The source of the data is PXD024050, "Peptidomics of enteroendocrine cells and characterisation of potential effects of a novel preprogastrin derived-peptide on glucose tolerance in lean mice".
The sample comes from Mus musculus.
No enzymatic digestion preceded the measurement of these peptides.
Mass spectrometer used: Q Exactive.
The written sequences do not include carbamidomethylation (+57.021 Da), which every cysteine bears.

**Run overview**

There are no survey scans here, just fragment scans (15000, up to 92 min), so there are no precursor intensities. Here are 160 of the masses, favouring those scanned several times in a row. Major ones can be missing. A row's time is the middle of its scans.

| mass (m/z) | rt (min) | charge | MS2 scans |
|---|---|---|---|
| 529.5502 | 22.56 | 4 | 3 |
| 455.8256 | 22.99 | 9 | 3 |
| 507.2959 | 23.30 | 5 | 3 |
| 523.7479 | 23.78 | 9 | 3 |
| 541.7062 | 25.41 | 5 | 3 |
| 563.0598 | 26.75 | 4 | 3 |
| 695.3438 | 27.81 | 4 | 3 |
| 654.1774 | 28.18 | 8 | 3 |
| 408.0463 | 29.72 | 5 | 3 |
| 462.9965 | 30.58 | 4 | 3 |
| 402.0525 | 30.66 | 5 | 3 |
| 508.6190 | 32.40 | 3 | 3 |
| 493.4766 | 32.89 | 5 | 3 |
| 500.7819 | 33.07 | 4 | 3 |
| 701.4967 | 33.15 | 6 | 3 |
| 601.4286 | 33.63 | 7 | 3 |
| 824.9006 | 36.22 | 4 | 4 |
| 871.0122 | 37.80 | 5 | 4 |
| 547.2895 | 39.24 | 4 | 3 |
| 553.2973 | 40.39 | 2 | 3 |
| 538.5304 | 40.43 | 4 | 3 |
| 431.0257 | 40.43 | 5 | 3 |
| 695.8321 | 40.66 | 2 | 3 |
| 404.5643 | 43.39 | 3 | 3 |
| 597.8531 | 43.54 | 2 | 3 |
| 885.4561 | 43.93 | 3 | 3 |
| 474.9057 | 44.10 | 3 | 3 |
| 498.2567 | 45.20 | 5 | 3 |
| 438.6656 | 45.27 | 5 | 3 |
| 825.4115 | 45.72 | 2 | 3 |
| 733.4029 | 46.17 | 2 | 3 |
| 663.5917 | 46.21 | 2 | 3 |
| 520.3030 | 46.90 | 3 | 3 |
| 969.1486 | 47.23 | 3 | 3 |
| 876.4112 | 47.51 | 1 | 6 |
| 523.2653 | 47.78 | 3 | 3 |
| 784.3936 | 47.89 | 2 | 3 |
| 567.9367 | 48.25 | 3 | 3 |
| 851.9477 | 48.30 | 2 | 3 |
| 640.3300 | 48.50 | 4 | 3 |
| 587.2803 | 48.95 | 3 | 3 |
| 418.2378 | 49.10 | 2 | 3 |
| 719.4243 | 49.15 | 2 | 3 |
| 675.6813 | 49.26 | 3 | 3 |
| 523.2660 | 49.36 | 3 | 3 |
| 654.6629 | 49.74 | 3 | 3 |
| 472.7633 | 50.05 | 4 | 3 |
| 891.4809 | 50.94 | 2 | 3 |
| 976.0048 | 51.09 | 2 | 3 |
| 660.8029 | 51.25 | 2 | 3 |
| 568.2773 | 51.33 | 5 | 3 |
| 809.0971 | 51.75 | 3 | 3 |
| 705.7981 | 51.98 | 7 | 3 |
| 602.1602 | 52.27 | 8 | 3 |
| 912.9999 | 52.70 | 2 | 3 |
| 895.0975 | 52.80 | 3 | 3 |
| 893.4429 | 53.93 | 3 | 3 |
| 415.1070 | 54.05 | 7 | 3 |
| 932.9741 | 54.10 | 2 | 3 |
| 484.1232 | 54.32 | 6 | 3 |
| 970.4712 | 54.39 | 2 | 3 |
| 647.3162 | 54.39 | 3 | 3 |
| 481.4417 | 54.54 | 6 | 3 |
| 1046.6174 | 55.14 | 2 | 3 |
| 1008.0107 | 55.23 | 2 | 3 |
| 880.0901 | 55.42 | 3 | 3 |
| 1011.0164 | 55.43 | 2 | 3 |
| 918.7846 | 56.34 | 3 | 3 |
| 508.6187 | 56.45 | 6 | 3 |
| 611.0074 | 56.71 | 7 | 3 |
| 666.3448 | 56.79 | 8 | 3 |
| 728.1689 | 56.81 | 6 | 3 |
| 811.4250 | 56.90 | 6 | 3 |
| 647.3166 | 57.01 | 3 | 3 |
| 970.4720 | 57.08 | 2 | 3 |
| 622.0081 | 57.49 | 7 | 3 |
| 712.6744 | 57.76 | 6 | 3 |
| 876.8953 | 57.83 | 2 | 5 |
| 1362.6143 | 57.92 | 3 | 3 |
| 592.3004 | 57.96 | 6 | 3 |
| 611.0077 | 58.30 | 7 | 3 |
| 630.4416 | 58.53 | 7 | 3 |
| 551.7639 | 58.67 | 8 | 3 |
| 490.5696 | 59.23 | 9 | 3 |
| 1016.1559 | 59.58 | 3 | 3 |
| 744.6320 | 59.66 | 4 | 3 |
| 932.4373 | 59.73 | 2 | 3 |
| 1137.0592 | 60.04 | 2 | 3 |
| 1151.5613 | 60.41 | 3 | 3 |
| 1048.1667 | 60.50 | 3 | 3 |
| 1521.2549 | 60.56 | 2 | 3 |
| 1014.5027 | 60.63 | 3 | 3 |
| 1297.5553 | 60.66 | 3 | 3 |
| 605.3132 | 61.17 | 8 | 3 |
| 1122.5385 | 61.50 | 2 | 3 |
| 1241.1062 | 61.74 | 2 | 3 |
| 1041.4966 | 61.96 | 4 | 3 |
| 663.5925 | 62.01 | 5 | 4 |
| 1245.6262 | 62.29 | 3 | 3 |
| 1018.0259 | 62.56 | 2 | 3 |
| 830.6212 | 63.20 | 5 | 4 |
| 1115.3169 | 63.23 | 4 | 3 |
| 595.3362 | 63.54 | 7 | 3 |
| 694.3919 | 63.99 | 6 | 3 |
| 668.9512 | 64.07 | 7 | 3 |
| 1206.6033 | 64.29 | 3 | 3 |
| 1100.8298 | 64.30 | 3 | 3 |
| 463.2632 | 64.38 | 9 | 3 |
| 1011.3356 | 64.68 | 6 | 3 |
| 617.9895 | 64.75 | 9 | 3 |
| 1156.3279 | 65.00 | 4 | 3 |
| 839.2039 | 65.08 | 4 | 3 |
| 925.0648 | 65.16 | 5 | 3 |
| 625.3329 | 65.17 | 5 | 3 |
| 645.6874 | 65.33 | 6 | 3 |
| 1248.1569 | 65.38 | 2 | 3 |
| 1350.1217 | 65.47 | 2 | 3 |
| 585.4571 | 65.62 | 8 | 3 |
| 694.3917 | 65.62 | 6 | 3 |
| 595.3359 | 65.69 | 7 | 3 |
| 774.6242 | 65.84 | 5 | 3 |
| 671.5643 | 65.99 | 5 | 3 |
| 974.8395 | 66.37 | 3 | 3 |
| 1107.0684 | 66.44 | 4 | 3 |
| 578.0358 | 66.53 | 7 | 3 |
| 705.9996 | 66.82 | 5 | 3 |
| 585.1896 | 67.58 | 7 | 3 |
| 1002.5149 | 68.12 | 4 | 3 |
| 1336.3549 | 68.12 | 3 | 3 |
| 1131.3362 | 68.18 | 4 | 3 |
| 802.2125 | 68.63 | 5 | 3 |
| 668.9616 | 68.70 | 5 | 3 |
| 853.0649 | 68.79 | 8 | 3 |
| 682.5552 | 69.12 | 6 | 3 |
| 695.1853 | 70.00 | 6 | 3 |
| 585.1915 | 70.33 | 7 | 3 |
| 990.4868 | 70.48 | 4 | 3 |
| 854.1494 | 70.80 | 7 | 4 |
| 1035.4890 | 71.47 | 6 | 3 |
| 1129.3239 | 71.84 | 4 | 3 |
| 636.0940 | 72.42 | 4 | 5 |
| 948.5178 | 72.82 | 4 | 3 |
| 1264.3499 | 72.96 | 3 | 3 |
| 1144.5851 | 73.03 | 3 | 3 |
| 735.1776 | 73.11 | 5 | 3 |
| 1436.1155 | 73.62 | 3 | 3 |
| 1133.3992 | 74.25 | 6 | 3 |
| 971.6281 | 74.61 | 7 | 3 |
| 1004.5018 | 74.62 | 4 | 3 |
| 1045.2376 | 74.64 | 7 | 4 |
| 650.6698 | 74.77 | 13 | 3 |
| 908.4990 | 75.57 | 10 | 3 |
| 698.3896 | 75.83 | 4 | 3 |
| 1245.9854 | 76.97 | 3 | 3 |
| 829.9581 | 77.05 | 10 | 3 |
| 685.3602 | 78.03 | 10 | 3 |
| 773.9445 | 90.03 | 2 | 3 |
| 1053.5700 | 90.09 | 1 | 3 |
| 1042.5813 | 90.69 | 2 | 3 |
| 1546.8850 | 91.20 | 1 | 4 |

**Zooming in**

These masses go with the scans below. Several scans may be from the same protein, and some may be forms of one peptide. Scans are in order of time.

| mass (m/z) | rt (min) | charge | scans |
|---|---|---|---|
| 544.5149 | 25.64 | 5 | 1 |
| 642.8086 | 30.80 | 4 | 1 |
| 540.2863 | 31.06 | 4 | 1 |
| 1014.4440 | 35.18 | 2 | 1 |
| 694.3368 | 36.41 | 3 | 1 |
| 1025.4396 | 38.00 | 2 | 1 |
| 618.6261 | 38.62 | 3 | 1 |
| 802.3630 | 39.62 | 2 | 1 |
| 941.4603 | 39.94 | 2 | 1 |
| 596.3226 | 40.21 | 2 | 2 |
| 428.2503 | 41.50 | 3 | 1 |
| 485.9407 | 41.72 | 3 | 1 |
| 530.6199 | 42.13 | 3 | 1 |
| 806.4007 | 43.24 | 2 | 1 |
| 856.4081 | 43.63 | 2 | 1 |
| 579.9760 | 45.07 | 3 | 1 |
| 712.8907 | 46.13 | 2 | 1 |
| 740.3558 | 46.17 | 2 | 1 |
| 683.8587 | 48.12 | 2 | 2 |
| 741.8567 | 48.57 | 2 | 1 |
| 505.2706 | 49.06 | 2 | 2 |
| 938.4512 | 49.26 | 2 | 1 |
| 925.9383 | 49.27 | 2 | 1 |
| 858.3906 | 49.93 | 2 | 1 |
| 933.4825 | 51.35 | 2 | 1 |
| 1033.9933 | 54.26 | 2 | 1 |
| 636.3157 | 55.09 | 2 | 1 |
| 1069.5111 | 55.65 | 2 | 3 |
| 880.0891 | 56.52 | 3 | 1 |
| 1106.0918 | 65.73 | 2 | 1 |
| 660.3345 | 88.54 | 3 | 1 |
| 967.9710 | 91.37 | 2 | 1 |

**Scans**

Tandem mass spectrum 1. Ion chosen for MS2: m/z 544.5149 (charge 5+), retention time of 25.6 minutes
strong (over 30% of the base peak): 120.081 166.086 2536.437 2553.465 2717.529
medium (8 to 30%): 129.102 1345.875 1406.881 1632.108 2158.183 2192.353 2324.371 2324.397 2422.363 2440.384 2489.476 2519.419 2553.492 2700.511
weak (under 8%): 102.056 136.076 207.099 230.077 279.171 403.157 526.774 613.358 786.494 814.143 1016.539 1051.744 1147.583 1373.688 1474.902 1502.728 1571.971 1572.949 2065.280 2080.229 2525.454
Assignment: NDMKVRKSSTPEEVKKRKKAVLF
Assignment confidence: 90%
Other candidates: none found
Source protein: Cofilin-1 (Cfl1, P18760)
Fragment matches: 166.086 is y1, 279.171 is y2, 1345.875 is y11, 1474.902 is y12, 1571.971 is y13, 786.494 is y13 2+, 2489.476 is y21, 230.077 is b2, 1147.583 is b10, 1373.688 is b12, 1502.728 is b13, 2440.384 is b21, 2553.465 is b22, 2422.363 is b21-H2O, 2536.437 is b22-NH3, 102.056 is immonium E, 120.081 is immonium F

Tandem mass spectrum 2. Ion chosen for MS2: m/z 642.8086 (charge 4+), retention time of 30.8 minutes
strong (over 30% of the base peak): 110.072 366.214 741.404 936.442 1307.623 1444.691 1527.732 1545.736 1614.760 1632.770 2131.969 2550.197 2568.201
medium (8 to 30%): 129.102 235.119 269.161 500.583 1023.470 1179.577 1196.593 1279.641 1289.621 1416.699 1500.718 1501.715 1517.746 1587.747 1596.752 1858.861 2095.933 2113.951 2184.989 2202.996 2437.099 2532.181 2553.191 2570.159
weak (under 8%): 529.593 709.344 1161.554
Assignment: IRRAEDSYTSQHTSPESEGAPHL
Assignment confidence: 99%
Other candidates: none found
Source protein: Epidermal growth factor receptor kinase substrate 8-like protein 2 (Eps8l2, Q99K30)
Fragment matches: 269.161 is y2, 366.214 is y3, 936.442 is y9, 1023.470 is y10, 741.404 is b6, 1179.577 is b10, 1307.623 is b11, 1444.691 is b12, 1545.736 is b13, 1632.770 is b14, 1858.861 is b16, 2131.969 is b19, 2202.996 is b20, 2437.099 is b22, 1161.554 is b10-H2O, 1289.621 is b11-H2O, 1527.732 is b13-H2O, 1614.760 is b14-H2O, 2113.951 is b19-H2O, 2184.989 is b20-H2O, 1279.641 is a11, 1416.699 is a12, 1517.746 is a13, 2568.201 is precursor, 235.119 is int PH, 110.072 is immonium H

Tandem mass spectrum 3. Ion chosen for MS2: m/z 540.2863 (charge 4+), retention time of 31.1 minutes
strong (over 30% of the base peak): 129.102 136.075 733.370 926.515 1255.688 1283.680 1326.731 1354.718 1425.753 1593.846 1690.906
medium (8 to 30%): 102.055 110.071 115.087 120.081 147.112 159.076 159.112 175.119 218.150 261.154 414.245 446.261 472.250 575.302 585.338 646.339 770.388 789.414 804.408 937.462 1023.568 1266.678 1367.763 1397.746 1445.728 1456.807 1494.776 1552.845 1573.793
Assignment: KSQGAIQGRPPYAASAEEVAK
Assignment confidence: 99%
Other candidates: none found
Source protein: Constitutive coactivator of PPAR-gamma-like protein 1 (FAM120A, Q6A0A9)
Fragment matches: 147.112 is y1, 218.150 is y2, 159.112 is y3 2+, 446.261 is y4, 575.302 is y5, 646.339 is y6, 733.370 is y7, 804.408 is y8, 1445.728 is y14, 1573.793 is y15, 472.250 is b5, 585.338 is b6, 926.515 is b9, 1023.568 is b10, 1283.680 is b12, 1354.718 is b13, 1425.753 is b14, 129.102 is y1-H2O, 1494.776 is b15-H2O, 1255.688 is a12, 1326.731 is a13, 159.076 is int AS, 102.055 is immonium E, 136.075 is immonium Y

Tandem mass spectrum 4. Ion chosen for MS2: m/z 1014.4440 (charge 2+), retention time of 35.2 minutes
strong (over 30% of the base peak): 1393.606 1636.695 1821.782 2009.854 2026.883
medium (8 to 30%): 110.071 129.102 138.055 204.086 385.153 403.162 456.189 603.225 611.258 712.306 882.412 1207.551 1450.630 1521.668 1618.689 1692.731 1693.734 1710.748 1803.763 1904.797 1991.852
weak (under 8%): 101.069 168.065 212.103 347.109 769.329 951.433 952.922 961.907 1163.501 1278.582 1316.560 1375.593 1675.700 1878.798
Assignment: (+42.01)-MQTAHTGLSHTADGADGQTS
Assignment confidence: 99%
Other candidates: none found
Source protein: EKC/KEOPS complex subunit Lage3 (Lage3, Q9CR70)
Fragment matches: 1316.560 is y14, 403.162 is b3, 611.258 is b5, 712.306 is b6, 769.329 is b7, 882.412 is b8, 1207.551 is b11, 1278.582 is b12, 1393.606 is b13, 1450.630 is b14, 1521.668 is b15, 1636.695 is b16, 1693.734 is b17, 1821.782 is b18, 961.907 is b19 2+, 385.153 is b3-H2O, 456.189 is b4-H2O, 951.433 is b9-H2O, 1375.593 is b13-H2O, 1618.689 is b16-H2O, 1675.700 is b17-H2O, 1803.763 is b18-H2O, 1904.797 is b19-H2O, 101.069 is immonium Q, 110.071 is immonium H

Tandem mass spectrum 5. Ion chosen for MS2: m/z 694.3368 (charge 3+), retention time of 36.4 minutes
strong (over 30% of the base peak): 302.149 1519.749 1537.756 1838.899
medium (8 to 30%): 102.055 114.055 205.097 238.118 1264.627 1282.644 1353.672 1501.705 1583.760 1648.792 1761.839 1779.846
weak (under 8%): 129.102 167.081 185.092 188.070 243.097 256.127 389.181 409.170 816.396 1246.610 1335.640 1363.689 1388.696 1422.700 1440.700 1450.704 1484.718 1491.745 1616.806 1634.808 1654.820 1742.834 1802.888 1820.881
Assignment: (+42.01)-AEPSAPESKHKSSLNSSPW
Assignment confidence: 90%
Other candidates: none found
Source protein: Dolichyl-diphosphooligosaccharide--protein glycosyltransferase subunit STT3B (Stt3b, Q3TDQ1)
Fragment matches: 205.097 is y1, 302.149 is y2, 389.181 is y3, 1654.820 is y15, 1838.899 is y17, 114.055 is b1, 243.097 is b2, 1491.745 is b14, 1779.846 is b17, 1820.881 is y17-H2O, 409.170 is b4-H2O, 1761.839 is b17-H2O, 167.081 is int PS-H2O, 185.092 is int PS, 238.118 is int PSA-H2O, 256.127 is int PSA, 102.055 is immonium E

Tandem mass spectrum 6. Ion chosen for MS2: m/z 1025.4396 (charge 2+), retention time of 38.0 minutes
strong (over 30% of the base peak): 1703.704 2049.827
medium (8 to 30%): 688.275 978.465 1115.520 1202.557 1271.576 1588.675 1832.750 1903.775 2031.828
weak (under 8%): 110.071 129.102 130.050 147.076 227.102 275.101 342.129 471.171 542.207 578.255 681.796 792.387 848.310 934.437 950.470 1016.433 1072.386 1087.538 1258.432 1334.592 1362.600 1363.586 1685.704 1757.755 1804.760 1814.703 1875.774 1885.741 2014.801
Assignment: YEERLTWHSCPEDEAQ
Assignment confidence: 99%
Other candidates: none found
Source protein: Chromobox protein homolog 3 (Cbx3, P23198)
Fragment matches: 147.076 is y1, 688.275 is y6, 848.310 is y7, 1757.755 is y14, 578.255 is b4, 792.387 is b6, 978.465 is b7, 1115.520 is b8, 1202.557 is b9, 681.796 is b10 2+, 1588.675 is b12, 1703.704 is b13, 1832.750 is b14, 1903.775 is b15, 130.050 is y1-NH3, 275.101 is b2-H2O, 1685.704 is b13-H2O, 950.470 is a7, 1804.760 is a14, 1016.433 is precursor-H2O 2+, 227.102 is int PE, 342.129 is int PED, 471.171 is int PEDE, 542.207 is int PEDEA, 110.071 is immonium H

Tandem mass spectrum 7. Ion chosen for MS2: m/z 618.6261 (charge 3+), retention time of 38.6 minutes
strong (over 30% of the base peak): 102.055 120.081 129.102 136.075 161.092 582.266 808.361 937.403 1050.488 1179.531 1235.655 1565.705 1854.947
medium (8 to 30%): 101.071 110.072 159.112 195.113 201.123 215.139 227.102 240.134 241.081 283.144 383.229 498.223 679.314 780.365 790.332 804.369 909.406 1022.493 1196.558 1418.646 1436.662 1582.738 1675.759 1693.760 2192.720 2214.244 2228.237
Assignment: FYRDPEEIEKEEQAA
Assignment confidence: 99%
Other candidates: none found
Source protein: Small ribosomal subunit protein uS2 (Rpsa, P14206)
Fragment matches: 161.092 is y2, 804.369 is y7, 582.266 is b4, 679.314 is b5, 808.361 is b6, 937.403 is b7, 1050.488 is b8, 1179.531 is b9, 1436.662 is b11, 1565.705 is b12, 1693.760 is b13, 1418.646 is b11-H2O, 1675.759 is b13-H2O, 283.144 is a2, 780.365 is a6, 909.406 is a7, 1022.493 is a8, 227.102 is int PE, 101.071 is immonium Q, 102.055 is immonium E, 120.081 is immonium F, 136.075 is immonium Y

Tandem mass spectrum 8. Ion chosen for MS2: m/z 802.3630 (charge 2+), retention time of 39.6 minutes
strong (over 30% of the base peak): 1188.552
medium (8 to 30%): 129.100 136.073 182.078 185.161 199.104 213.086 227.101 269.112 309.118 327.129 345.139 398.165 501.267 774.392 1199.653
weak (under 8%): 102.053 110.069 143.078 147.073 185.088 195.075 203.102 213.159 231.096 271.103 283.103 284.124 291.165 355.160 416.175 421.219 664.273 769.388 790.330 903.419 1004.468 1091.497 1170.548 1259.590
Assignment: ETNAPSTIRDYSSY
Assignment confidence: 99%
Other candidates: none found
Source protein: Keratin, type I cytoskeletal 20 (Krt20, Q9D312) (or a close relative)
Fragment matches: 182.078 is y1, 269.112 is y2, 790.330 is y6, 903.419 is y7, 1004.468 is y8, 1091.497 is y9, 1188.552 is y10, 1259.590 is y11, 231.096 is b2, 345.139 is b3, 416.175 is b4, 1170.548 is y10-H2O, 213.086 is b2-H2O, 327.129 is b3-H2O, 398.165 is b4-H2O, 203.102 is a2

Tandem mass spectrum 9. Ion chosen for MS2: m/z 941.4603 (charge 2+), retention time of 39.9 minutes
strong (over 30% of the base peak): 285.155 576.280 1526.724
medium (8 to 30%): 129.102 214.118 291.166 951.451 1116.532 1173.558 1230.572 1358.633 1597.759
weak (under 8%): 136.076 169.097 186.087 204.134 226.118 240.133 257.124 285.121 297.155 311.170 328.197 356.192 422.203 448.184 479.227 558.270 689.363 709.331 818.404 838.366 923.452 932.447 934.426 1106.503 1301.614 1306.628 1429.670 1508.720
Assignment: VNAAPAGAGGPSNELPGMSGK
Assignment confidence: 99%
Other candidates: none found
Source protein: Synaptopodin-2 (Synpo2, Q91YE8)
Fragment matches: 204.134 is y2, 291.166 is y3, 422.203 is y4, 479.227 is y5, 576.280 is y6, 689.363 is y7, 818.404 is y8, 932.447 is y9, 1116.532 is y11, 1173.558 is y12, 1230.572 is y13, 1301.614 is y14, 1358.633 is y15, 1429.670 is y16, 1526.724 is y17, 1597.759 is y18, 214.118 is b2, 285.155 is b3, 356.192 is b4, 1306.628 is b15, 129.102 is y1-H2O, 558.270 is y6-H2O, 1508.720 is y17-H2O, 328.197 is a4, 169.097 is int AP, 186.087 is int NA, 226.118 is int PAG, 240.133 is int AAP, 257.124 is int NAA, 297.155 is int APAG, 311.170 is int AAPA

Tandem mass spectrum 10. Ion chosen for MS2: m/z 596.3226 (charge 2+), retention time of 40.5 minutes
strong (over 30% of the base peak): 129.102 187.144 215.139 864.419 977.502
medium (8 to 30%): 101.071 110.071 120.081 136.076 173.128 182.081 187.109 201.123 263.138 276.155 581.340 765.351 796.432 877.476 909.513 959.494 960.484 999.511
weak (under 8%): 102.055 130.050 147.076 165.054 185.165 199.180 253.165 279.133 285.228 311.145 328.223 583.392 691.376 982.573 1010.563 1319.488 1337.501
Assignment: TLIVRPDNTY
Assignment confidence: 99%
Other candidates: none found
Source protein: Calreticulin (Calr, P14211)
Fragment matches: 182.081 is y1, 765.351 is y6, 864.419 is y7, 977.502 is y8, 215.139 is b2, 328.223 is b3, 583.392 is b5, 909.513 is b8, 1010.563 is b9, 959.494 is y8-H2O, 960.484 is y8-NH3, 187.144 is a2, 982.573 is a9, 136.076 is immonium Y

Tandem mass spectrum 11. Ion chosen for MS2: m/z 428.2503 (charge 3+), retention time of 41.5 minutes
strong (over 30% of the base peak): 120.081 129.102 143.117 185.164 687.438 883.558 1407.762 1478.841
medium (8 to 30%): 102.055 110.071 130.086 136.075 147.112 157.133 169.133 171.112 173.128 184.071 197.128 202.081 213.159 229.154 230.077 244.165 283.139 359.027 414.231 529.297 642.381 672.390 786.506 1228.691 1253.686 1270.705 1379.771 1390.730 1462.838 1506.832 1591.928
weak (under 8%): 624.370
Assignment: GINDPVADKLLK
Assignment confidence: 90%
Other candidates: none found
Source protein: Pre-mRNA-splicing factor RBM22 (Rbm22, Q8BHS3)
Fragment matches: 147.112 is y1, 687.438 is y6, 786.506 is y7, 883.558 is y8, 171.112 is b2, 129.102 is y1-H2O, 130.086 is y1-NH3, 143.117 is a2, 414.231 is int VADK, 624.370 is int PVADKL

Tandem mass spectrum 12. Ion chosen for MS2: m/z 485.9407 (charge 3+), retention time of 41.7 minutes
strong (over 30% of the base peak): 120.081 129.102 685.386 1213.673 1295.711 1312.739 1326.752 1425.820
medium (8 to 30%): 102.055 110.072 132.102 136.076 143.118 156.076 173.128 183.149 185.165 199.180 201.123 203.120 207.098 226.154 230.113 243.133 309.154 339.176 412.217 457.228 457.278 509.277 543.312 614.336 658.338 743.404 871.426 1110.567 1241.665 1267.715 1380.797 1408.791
Assignment: KVTQLDLDGPKEL
Assignment confidence: 90%
Other candidates: none found
Source protein: 28 kDa heat- and acid-stable phosphoprotein (Pdap1, Q3UHX2)
Fragment matches: 132.102 is y1, 543.312 is y5, 658.338 is y6, 457.278 is b4, 685.386 is b6, 243.133 is y2-H2O, 1110.567 is y10-NH3, 102.055 is immonium E

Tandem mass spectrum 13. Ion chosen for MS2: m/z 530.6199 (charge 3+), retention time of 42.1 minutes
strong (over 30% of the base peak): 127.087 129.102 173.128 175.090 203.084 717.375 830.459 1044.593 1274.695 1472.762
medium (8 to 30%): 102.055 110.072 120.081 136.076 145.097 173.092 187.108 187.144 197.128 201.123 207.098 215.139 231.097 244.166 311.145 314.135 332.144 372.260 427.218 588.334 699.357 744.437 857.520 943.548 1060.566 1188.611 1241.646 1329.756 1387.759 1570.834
Assignment: AMITETIIETDKPK
Assignment confidence: 99%
Other candidates: none found
Source protein: Coatomer subunit delta (Arcn1, Q5XJY5)
Fragment matches: 244.166 is y2, 372.260 is y3, 588.334 is y5, 717.375 is y6, 830.459 is y7, 943.548 is y8, 1044.593 is y9, 1274.695 is y11, 1387.759 is y12, 203.084 is b2, 129.102 is y1-H2O, 175.090 is a2, 314.135 is int TET-H2O, 332.144 is int TET, 102.055 is immonium E

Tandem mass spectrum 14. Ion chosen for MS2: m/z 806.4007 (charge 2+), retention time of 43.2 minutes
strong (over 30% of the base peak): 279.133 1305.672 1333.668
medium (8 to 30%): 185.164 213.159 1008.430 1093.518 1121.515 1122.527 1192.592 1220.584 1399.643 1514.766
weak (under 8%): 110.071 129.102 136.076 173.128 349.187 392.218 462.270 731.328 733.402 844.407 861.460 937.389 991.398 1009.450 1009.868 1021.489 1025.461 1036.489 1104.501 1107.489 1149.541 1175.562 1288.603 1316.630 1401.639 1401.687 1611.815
Assignment: IVGGYTCQRNALPY
Assignment confidence: 99%
Other candidates: none found
Source protein: trypsin (Prss3b, Q9CPN9)
Fragment matches: 279.133 is y2, 392.218 is y3, 733.402 is y6, 861.460 is y7, 1021.489 is y8, 1122.527 is y9, 1399.643 is y12, 213.159 is b2, 1149.541 is b10, 1220.584 is b11, 1333.668 is b12, 1316.630 is b12-NH3, 185.164 is a2, 1192.592 is a11, 1305.672 is a12, 136.076 is immonium Y

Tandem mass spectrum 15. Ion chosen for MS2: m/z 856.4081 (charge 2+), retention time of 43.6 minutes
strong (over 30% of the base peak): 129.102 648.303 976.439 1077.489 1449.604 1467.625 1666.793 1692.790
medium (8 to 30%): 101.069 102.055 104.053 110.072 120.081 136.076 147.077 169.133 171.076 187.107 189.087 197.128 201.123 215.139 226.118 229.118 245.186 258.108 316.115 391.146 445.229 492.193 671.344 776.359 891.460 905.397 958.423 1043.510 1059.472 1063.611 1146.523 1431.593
Assignment: MKDSSVQEATSTSDIL
Assignment confidence: 90%
Other candidates: none found
Source protein: Serine/arginine repetitive matrix protein 1 (Srrm1, Q52KI8)
Fragment matches: 245.186 is y2, 648.303 is b6, 776.359 is b7, 905.397 is b8, 976.439 is b9, 1077.489 is b10, 1467.625 is b14, 958.423 is b9-H2O, 1059.472 is b10-H2O, 1449.604 is b14-H2O, 391.146 is int STSD, 102.055 is immonium E, 104.053 is immonium M

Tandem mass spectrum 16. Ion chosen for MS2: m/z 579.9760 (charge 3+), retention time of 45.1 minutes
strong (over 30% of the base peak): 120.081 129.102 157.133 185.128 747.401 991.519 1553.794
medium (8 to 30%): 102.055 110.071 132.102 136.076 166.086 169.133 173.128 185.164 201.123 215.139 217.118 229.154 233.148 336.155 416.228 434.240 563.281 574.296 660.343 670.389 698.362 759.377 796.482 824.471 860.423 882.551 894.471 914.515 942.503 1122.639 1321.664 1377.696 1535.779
Assignment: ALSAKFEPFSNKGQTL
Assignment confidence: 99%
Other candidates: none found
Source protein: Calreticulin (Calr, P14211)
Fragment matches: 132.102 is y1, 233.148 is y2, 894.471 is y8, 698.362 is y12 2+, 1553.794 is y14, 185.128 is b2, 747.401 is b7, 991.519 is b9, 1377.696 is b13, 215.139 is y2-H2O, 1535.779 is y14-H2O, 157.133 is a2, 574.296 is precursor-NH3 3+, 173.128 is int LS-CO, 201.123 is int LS, 434.240 is int SAKF, 102.055 is immonium E, 120.081 is immonium F

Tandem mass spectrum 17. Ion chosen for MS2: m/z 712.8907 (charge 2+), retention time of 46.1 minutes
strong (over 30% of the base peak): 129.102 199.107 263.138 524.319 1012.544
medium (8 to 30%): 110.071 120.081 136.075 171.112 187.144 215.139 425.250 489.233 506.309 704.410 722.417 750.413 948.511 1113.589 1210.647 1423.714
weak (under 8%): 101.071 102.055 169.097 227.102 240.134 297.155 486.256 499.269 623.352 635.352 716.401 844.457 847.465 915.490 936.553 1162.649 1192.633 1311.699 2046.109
Assignment: ITPTPAQKVPEPF
Assignment confidence: 99%
Other candidates: none found
Source protein: Protein phosphatase 1 regulatory subunit 12C (Ppp1r12c, Q3UMT1)
Fragment matches: 263.138 is y2, 489.233 is y4, 716.401 is y6, 844.457 is y7, 915.490 is y8, 1012.544 is y9, 1113.589 is y10, 1210.647 is y11, 1311.699 is y12, 215.139 is b2, 936.553 is b9, 1162.649 is b11, 1192.633 is y11-H2O, 187.144 is a2, 169.097 is int PA, 171.112 is int TP-CO, 199.107 is int TP, 227.102 is int PE, 297.155 is int PAQ, 425.250 is int PAQK, 524.319 is int PAQKV, 623.352 is int PTPAQK, 101.071 is immonium Q, 102.055 is immonium E, 120.081 is immonium F

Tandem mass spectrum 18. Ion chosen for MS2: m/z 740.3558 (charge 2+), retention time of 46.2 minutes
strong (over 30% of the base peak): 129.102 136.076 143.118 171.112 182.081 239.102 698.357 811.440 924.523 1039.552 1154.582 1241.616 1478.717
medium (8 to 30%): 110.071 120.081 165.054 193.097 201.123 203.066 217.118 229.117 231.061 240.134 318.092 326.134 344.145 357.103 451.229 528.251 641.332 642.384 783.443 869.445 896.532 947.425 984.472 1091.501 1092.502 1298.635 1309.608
Assignment: GIAGRQDILDDSGY
Assignment confidence: 99%
Other candidates: none found
Source protein: Tubulin polymerization-promoting protein family member 3 (Tppp3, Q9CRB6)
Fragment matches: 182.081 is y1, 239.102 is y2, 326.134 is y3, 1309.608 is y12, 171.112 is b2, 698.357 is b7, 811.440 is b8, 924.523 is b9, 1039.552 is b10, 1154.582 is b11, 1241.616 is b12, 1298.635 is b13, 143.118 is a2, 783.443 is a8, 896.532 is a9, 201.123 is int DI-CO, 203.066 is int DS, 229.117 is int DI, 231.061 is int DD, 318.092 is int DDS, 344.145 is int LDD, 136.076 is immonium Y

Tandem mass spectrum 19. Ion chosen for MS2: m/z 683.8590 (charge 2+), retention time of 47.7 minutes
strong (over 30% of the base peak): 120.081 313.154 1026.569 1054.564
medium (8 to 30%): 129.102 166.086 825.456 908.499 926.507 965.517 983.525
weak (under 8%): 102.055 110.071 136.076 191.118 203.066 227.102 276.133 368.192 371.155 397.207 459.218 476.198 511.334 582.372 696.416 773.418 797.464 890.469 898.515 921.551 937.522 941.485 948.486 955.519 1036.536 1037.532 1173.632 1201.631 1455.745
Assignment: IARAVANETGAFF
Assignment confidence: 99%
Other candidates: none found
Source protein: Transitional endoplasmic reticulum ATPase (Vcp, Q01853)
Fragment matches: 166.086 is y1, 313.154 is y2, 511.334 is b5, 582.372 is b6, 696.416 is b7, 825.456 is b8, 926.507 is b9, 983.525 is b10, 1054.564 is b11, 1201.631 is b12, 908.499 is b9-H2O, 965.517 is b10-H2O, 1037.532 is b11-NH3, 797.464 is a8, 898.515 is a9, 1026.569 is a11, 1173.632 is a12, 276.133 is int GAF, 102.055 is immonium E, 120.081 is immonium F

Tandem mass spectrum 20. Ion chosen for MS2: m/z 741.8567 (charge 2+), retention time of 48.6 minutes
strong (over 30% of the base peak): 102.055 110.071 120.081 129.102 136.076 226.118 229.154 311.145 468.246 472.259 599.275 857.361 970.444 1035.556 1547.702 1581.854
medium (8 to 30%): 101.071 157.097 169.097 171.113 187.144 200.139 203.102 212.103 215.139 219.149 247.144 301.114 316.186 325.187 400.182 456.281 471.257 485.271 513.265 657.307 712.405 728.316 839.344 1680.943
Assignment: VGENILEESENLH
Assignment confidence: 99%
Other candidates: none found
Source protein: Eukaryotic translation initiation factor 3 subunit C (Eif3c, Q8R1B4)
Fragment matches: 599.275 is y5, 728.316 is y6, 857.361 is y7, 970.444 is y8, 157.097 is b2, 400.182 is b4, 513.265 is b5, 839.344 is y7-H2O, 129.102 is a2, 485.271 is a5, 301.114 is int GEN, 102.055 is immonium E, 110.071 is immonium H

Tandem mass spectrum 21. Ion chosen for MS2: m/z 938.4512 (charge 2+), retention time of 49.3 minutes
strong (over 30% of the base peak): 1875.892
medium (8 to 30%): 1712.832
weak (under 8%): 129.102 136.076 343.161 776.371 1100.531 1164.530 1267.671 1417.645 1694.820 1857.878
Assignment: (+42.01)-SVNVNRSVSDQFYRY
Assignment confidence: 90%
Other candidates: none found
Source protein: Eukaryotic translation initiation factor 5 (Eif5, P59325)
Fragment matches: 776.371 is y5, 1164.530 is y9, 343.161 is b3, 1100.531 is b10, 1694.820 is b14, 1417.645 is y11-NH3, 1875.892 is precursor, 136.076 is immonium Y

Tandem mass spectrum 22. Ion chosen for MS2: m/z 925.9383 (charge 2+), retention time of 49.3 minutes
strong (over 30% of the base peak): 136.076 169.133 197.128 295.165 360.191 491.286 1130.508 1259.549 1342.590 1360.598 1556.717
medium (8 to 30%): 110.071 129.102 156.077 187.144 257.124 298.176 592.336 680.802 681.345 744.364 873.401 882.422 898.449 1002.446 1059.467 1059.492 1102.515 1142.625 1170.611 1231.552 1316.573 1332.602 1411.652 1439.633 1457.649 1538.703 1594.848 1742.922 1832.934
Assignment: DQGSRTVEEGAETPVYL
Assignment confidence: 99%
Other candidates: none found
Source protein: Carbonyl reductase [NADPH] 3 (Cbr3, Q8K354)
Fragment matches: 295.165 is y2, 491.286 is y4, 592.336 is y5, 744.364 is b7, 873.401 is b8, 1002.446 is b9, 1059.467 is b10, 1130.508 is b11, 1259.549 is b12, 1360.598 is b13, 680.802 is b13 2+, 1457.649 is b14, 1556.717 is b15, 1342.590 is b13-H2O, 1439.633 is b14-H2O, 1538.703 is b15-H2O, 1102.515 is a11, 1231.552 is a12, 1332.602 is a13, 169.133 is int PV-CO, 197.128 is int PV, 298.176 is int TPV, 360.191 is int PVY, 136.076 is immonium Y

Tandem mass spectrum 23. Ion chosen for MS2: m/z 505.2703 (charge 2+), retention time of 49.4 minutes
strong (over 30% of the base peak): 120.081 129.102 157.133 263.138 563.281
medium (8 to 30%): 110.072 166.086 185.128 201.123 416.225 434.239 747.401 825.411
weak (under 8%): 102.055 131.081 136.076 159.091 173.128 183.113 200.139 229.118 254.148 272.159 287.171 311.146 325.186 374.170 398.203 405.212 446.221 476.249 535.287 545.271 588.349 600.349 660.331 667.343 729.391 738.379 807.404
Compared with scan 16, this peptide measures about 728.38 Da lighter. The peaks in common include that scan's b2 and b7. Moved by the same mass: scan 16's y8 to 166.086 (y1 here), y14 to 825.411 (y7 here).
Assignment: ALSAKFEPF
Assignment confidence: 95%
Other candidates: none found
Source protein: Calreticulin (Calr, P14211)
Fragment matches: 166.086 is y1, 263.138 is y2, 667.343 is y5, 738.379 is y6, 825.411 is y7, 185.128 is b2, 272.159 is b3, 747.401 is b7, 374.170 is y3-H2O, 807.404 is y7-H2O, 254.148 is b3-H2O, 325.186 is b4-H2O, 600.349 is b6-H2O, 729.391 is b7-H2O, 157.133 is a2, 173.128 is int LS-CO, 183.113 is int LS-H2O, 200.139 is int AK, 201.123 is int LS, 287.171 is int SAK, 405.212 is int KFE, 434.239 is int SAKF, 476.249 is int AKFE, 102.055 is immonium E, 120.081 is immonium F

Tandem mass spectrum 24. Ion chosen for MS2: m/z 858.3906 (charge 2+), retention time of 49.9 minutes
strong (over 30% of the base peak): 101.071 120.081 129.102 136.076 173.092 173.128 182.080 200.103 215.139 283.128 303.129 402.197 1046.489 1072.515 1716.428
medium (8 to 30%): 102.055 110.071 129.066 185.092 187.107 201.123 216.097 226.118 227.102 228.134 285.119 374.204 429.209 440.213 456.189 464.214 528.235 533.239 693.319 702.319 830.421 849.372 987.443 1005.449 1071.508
Assignment: SSQVMQGMGVSAAQATY
Assignment confidence: 90%
Other candidates: none found
Source protein: Heterogeneous nuclear ribonucleoprotein F (Hnrnpf, Q9Z2X1)
Fragment matches: 182.080 is y1, 283.128 is y2, 303.129 is b3, 402.197 is b4, 533.239 is b5, 1005.449 is b10, 464.214 is y4-H2O, 693.319 is y7-H2O, 285.119 is b3-H2O, 987.443 is b10-H2O, 374.204 is a4, 101.071 is immonium Q, 136.076 is immonium Y

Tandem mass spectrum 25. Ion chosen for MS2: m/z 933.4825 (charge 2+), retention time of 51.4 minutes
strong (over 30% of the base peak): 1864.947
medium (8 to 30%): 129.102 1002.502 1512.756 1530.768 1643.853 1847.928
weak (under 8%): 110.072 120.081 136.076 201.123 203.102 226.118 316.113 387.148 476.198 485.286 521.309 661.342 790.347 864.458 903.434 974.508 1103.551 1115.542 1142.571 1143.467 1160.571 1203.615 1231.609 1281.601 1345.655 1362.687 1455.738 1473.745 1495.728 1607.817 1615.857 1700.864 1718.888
Assignment: (+42.01)-SSCSRVALVTGANKGIGF
Assignment confidence: 99%
Other candidates: none found
Source protein: Carbonyl reductase [NADPH] 3 (Cbr3, Q8K354)
Fragment matches: 521.309 is y5, 864.458 is y9, 790.347 is b7, 903.434 is b8, 1002.502 is b9, 1103.551 is b10, 1160.571 is b11, 1231.609 is b12, 1345.655 is b13, 1473.745 is b14, 1530.768 is b15, 1643.853 is b16, 1700.864 is b17, 1718.888 is y17-H2O, 1142.571 is b11-H2O, 1455.738 is b14-H2O, 1512.756 is b15-H2O, 974.508 is a9, 1203.615 is a12, 1615.857 is a16, 120.081 is immonium F

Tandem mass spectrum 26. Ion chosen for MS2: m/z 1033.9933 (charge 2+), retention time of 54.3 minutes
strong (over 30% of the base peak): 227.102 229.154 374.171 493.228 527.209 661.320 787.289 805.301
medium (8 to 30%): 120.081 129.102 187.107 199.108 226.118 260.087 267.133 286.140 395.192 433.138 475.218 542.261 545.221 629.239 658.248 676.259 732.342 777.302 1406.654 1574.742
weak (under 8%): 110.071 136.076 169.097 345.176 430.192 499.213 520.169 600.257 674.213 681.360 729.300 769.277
Assignment: VTKEEFQGEWTAPAPEFT
Assignment confidence: 60%
Other candidates: none found
Source protein: Small ribosomal subunit protein uS2 (Rpsa, P14206), if the peptide is right
Fragment matches: 267.133 is y2, 493.228 is y4, 661.320 is y6, 1406.654 is b12, 1574.742 is b14, 475.218 is y4-H2O, 374.171 is int PEF, 395.192 is int PAPE, 542.261 is int PAPEF, 120.081 is immonium F

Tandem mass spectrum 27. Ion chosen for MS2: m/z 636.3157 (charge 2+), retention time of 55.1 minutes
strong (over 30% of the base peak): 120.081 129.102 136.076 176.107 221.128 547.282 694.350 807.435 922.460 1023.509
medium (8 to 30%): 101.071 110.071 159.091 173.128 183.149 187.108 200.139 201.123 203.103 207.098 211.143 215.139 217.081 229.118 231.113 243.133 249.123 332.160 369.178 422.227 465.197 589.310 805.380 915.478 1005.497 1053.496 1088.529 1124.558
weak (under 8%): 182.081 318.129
Assignment: FTTDLFGRDLS
Assignment confidence: 99%
Other candidates: none found
Source protein: Heterogeneous nuclear ribonucleoprotein F (Hnrnpf, Q9Z2X1)
Fragment matches: 547.282 is y5, 694.350 is y6, 807.435 is y7, 922.460 is y8, 1023.509 is y9, 1124.558 is y10, 249.123 is b2, 465.197 is b4, 1053.496 is b9, 201.123 is y2-H2O, 1005.497 is y9-H2O, 231.113 is b2-H2O, 332.160 is b3-H2O, 221.128 is a2, 203.103 is int TT, 217.081 is int TD, 229.118 is int DL, 318.129 is int TTD, 120.081 is immonium F

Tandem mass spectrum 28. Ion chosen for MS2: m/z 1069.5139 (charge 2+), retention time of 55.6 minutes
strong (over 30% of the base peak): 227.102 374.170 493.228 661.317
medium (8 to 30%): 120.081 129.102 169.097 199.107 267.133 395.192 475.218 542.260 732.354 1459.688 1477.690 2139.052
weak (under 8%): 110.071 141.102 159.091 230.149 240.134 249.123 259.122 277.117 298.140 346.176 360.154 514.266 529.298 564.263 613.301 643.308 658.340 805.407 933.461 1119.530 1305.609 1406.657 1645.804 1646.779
Assignment: AVTKEEFQGEWTAPAPEFT
Assignment confidence: 99%
Other candidates: none found
Source protein: Small ribosomal subunit protein uS2 (Rpsa, P14206)
Fragment matches: 267.133 is y2, 493.228 is y4, 564.263 is y5, 661.317 is y6, 732.354 is y7, 529.298 is b5, 658.340 is b6, 805.407 is b7, 933.461 is b8, 1119.530 is b10, 1305.609 is b11, 1406.657 is b12, 1477.690 is b13, 249.123 is y2-H2O, 475.218 is y4-H2O, 643.308 is y6-H2O, 1459.688 is b13-H2O, 141.102 is int AP-CO, 169.097 is int AP, 199.107 is int PE-CO, 227.102 is int PE, 230.149 is int TK, 240.134 is int APA, 277.117 is int EF, 298.140 is int APE, 374.170 is int PEF, 395.192 is int PAPE, 542.260 is int PAPEF, 120.081 is immonium F, 159.091 is immonium W

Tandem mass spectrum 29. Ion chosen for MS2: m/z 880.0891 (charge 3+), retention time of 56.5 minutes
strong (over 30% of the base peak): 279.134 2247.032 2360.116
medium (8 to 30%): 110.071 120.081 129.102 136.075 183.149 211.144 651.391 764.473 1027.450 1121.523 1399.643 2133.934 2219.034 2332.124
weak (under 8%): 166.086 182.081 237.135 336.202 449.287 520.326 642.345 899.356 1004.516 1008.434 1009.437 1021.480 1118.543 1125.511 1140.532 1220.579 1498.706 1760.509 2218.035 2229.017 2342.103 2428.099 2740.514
Relative to scan 14, the neutral mass is about 1026.46 Da heavier. Shared peaks include that scan's y2, y8 and y12. Moved by the same mass: scan 14's b11 to 2247.032 (b20 here), b12 to 2360.116 (b21 here).
Assignment: LPLDDDDDKIVGGYTCQRNALPY
Assignment confidence: 90%
Other candidates: none found
Source protein: trypsin (Prss3b, Q9CPN9)
Fragment matches: 182.081 is y1, 279.134 is y2, 1021.480 is y8, 1399.643 is y12, 1498.706 is y13, 2428.099 is y21, 211.144 is b2, 899.356 is b8, 1027.450 is b9, 1140.532 is b10, 2247.032 is b20, 2360.116 is b21, 1009.437 is b9-H2O, 2229.017 is b20-H2O, 2342.103 is b21-H2O, 1220.579 is b22-NH3 2+, 183.149 is a2, 2219.034 is a20, 2332.124 is a21, 136.075 is immonium Y

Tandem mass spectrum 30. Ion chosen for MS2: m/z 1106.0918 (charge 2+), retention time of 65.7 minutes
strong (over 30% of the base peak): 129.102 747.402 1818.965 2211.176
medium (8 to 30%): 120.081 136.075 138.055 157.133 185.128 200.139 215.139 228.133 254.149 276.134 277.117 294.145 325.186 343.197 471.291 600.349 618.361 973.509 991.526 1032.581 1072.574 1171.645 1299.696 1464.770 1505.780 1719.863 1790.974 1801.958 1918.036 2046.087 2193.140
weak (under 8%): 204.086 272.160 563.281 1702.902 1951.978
Compared with scan 16, the neutral mass is about 473.26 Da heavier. Recurring here: that scan's b2, b7 and b9.
Assignment: ALSAKFEPFSNKGQTLVVQF
Assignment confidence: 99%
Other candidates: none found
Source protein: Calreticulin (Calr, P14211)
Fragment matches: 294.145 is y2, 1464.770 is y13, 185.128 is b2, 272.160 is b3, 343.197 is b4, 471.291 is b5, 618.361 is b6, 747.402 is b7, 991.526 is b9, 1505.780 is b14, 1818.965 is b17, 1918.036 is b18, 2046.087 is b19, 276.134 is y2-H2O, 277.117 is y2-NH3, 254.149 is b3-H2O, 325.186 is b4-H2O, 600.349 is b6-H2O, 973.509 is b9-H2O, 1801.958 is b17-NH3, 157.133 is a2, 1790.974 is a17, 2211.176 is precursor, 200.139 is int AK, 215.139 is int TL, 228.133 is int VQ, 120.081 is immonium F

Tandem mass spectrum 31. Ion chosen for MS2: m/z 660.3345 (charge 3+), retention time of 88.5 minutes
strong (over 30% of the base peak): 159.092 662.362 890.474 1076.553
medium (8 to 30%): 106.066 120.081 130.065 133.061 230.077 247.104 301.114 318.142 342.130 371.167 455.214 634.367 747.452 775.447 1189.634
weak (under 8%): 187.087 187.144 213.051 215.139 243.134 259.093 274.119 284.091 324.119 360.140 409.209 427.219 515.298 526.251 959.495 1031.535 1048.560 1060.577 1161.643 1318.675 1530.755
Assignment: TRVSAFIDWIEETIANN
Assignment confidence: 99%
Other candidates: none found
Source protein: Chymotrypsin-like elastase family member 3B (Cela3b, Q9CQ52)
Fragment matches: 133.061 is y1, 247.104 is y2, 318.142 is y3, 515.298 is b5, 662.362 is b6, 775.447 is b7, 890.474 is b8, 1076.553 is b9, 1189.634 is b10, 1318.675 is b11, 230.077 is y2-NH3, 301.114 is y3-NH3, 1530.755 is b13-H2O, 634.367 is a6, 747.452 is a7, 1048.560 is a9, 1161.643 is a10, 187.144 is int TI-CO, 215.139 is int TI, 243.134 is int IE, 259.093 is int EE, 342.130 is int EET-H2O, 360.140 is int EET, 120.081 is immonium F, 159.092 is immonium W

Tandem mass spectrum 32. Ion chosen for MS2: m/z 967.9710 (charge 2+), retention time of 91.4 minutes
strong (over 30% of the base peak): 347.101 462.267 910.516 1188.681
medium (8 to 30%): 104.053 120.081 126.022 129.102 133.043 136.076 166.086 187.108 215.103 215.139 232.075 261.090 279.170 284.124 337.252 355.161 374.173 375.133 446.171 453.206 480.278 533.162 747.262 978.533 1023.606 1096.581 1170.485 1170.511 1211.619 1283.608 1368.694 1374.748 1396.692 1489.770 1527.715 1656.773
Assignment: DVCADGEPLGRIIMELF
Assignment confidence: 99%
Other candidates: none found
Source protein: E3 SUMO-protein ligase RanBP2 (Ranbp2, Q9ERU9)
Fragment matches: 166.086 is y1, 279.170 is y2, 1188.681 is y10, 1374.748 is y12, 1489.770 is y13, 215.103 is b2, 375.133 is b3, 446.171 is b4, 747.262 is b7, 1170.511 is b11, 1283.608 is b12, 1396.692 is b13, 1656.773 is b15, 187.108 is a2, 1368.694 is a13, 232.075 is int CA, 261.090 is int ME, 284.124 is int GEP, 347.101 is int CAD, 374.173 is int IME, 104.053 is immonium M, 120.081 is immonium F, 133.043 is immonium C(cam)

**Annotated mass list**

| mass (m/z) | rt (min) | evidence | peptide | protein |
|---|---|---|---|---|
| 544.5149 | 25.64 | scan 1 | NDMKVRKSSTPEEVKKRKKAVLF | Cfl1 |
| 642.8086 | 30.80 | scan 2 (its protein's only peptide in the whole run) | IRRAEDSYTSQHTSPESEGAPHL | Eps8l2 (rests on one peptide) |
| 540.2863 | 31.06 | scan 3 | KSQGAIQGRPPYAASAEEVAK | FAM120A |
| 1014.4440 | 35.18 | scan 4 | (+42.01)-MQTAHTGLSHTADGADGQTS | Lage3 |
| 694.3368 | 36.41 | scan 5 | (+42.01)-AEPSAPESKHKSSLNSSPW | Stt3b |
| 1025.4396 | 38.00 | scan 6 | YEERLTWHSCPEDEAQ | Cbx3 |
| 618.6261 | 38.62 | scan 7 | FYRDPEEIEKEEQAA | Rpsa |
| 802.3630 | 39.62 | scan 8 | ETNAPSTIRDYSSY | Krt20 (or a close relative) |
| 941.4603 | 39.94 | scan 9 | VNAAPAGAGGPSNELPGMSGK | Synpo2 |
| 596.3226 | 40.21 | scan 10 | TLIVRPDNTY | Calr |
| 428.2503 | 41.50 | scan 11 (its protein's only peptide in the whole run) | GINDPVADKLLK | Rbm22 (rests on one peptide) |
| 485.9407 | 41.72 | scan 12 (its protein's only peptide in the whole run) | KVTQLDLDGPKEL | Pdap1 (rests on one peptide) |
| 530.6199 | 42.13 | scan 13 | AMITETIIETDKPK | Arcn1 |
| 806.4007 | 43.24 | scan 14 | IVGGYTCQRNALPY | Prss3b |
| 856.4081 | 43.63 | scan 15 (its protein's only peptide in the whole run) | MKDSSVQEATSTSDIL | Srrm1 (rests on one peptide) |
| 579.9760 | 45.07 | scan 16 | ALSAKFEPFSNKGQTL | Calr |
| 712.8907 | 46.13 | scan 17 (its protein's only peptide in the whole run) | ITPTPAQKVPEPF | Ppp1r12c (rests on one peptide) |
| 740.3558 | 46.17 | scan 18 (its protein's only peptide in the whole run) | GIAGRQDILDDSGY | Tppp3 (rests on one peptide) |
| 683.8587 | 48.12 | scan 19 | IARAVANETGAFF | Vcp |
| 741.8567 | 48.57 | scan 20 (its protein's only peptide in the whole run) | VGENILEESENLH | Eif3c (rests on one peptide) |
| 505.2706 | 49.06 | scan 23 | ALSAKFEPF | Calr |
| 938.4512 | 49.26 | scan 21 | (+42.01)-SVNVNRSVSDQFYRY | Eif5 |
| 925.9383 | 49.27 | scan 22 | DQGSRTVEEGAETPVYL | Cbr3 |
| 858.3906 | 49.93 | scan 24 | SSQVMQGMGVSAAQATY | Hnrnpf |
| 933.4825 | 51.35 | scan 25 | (+42.01)-SSCSRVALVTGANKGIGF | Cbr3 |
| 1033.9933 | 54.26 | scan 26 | VTKEEFQGEWTAPAPEFT (uncertain) | Rpsa, if the peptide is right |
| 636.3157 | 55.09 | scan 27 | FTTDLFGRDLS | Hnrnpf |
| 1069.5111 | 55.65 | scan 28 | AVTKEEFQGEWTAPAPEFT | Rpsa |
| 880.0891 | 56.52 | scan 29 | LPLDDDDDKIVGGYTCQRNALPY | Prss3b |
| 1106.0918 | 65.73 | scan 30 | ALSAKFEPFSNKGQTLVVQF | Calr |
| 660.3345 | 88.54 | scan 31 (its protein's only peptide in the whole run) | TRVSAFIDWIEETIANN | Cela3b (rests on one peptide) |
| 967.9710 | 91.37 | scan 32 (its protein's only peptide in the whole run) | DVCADGEPLGRIIMELF | Ranbp2 (rests on one peptide) |

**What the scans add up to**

- Scans 7 and 28: 2 peptides of Small ribosomal subunit protein uS2 (Rpsa, P14206). These scans cover residues 203-217 and 221-239 of its 295 residues. Scan 26 may belong here too.
- Scans 10, 16, 23 and 30: 4 peptides of Calreticulin (Calr, P14211). These scans cover residues 76-95 and 173-182 of its 416 residues.
- Scans 14 and 29: 2 peptides of trypsin (Prss3b, Q9CPN9). These scans cover residues 16-38 of its 247 residues.
- Scans 22 and 25: 2 peptides of Carbonyl reductase [NADPH] 3 (Cbr3, Q8K354). These scans cover residues 2-19 and 238-254 of its 277 residues.
- Scans 24 and 27: 2 peptides of Heterogeneous nuclear ribonucleoprotein F (Hnrnpf, Q9Z2X1). These scans cover residues 255-265 and 373-389 of its 415 residues.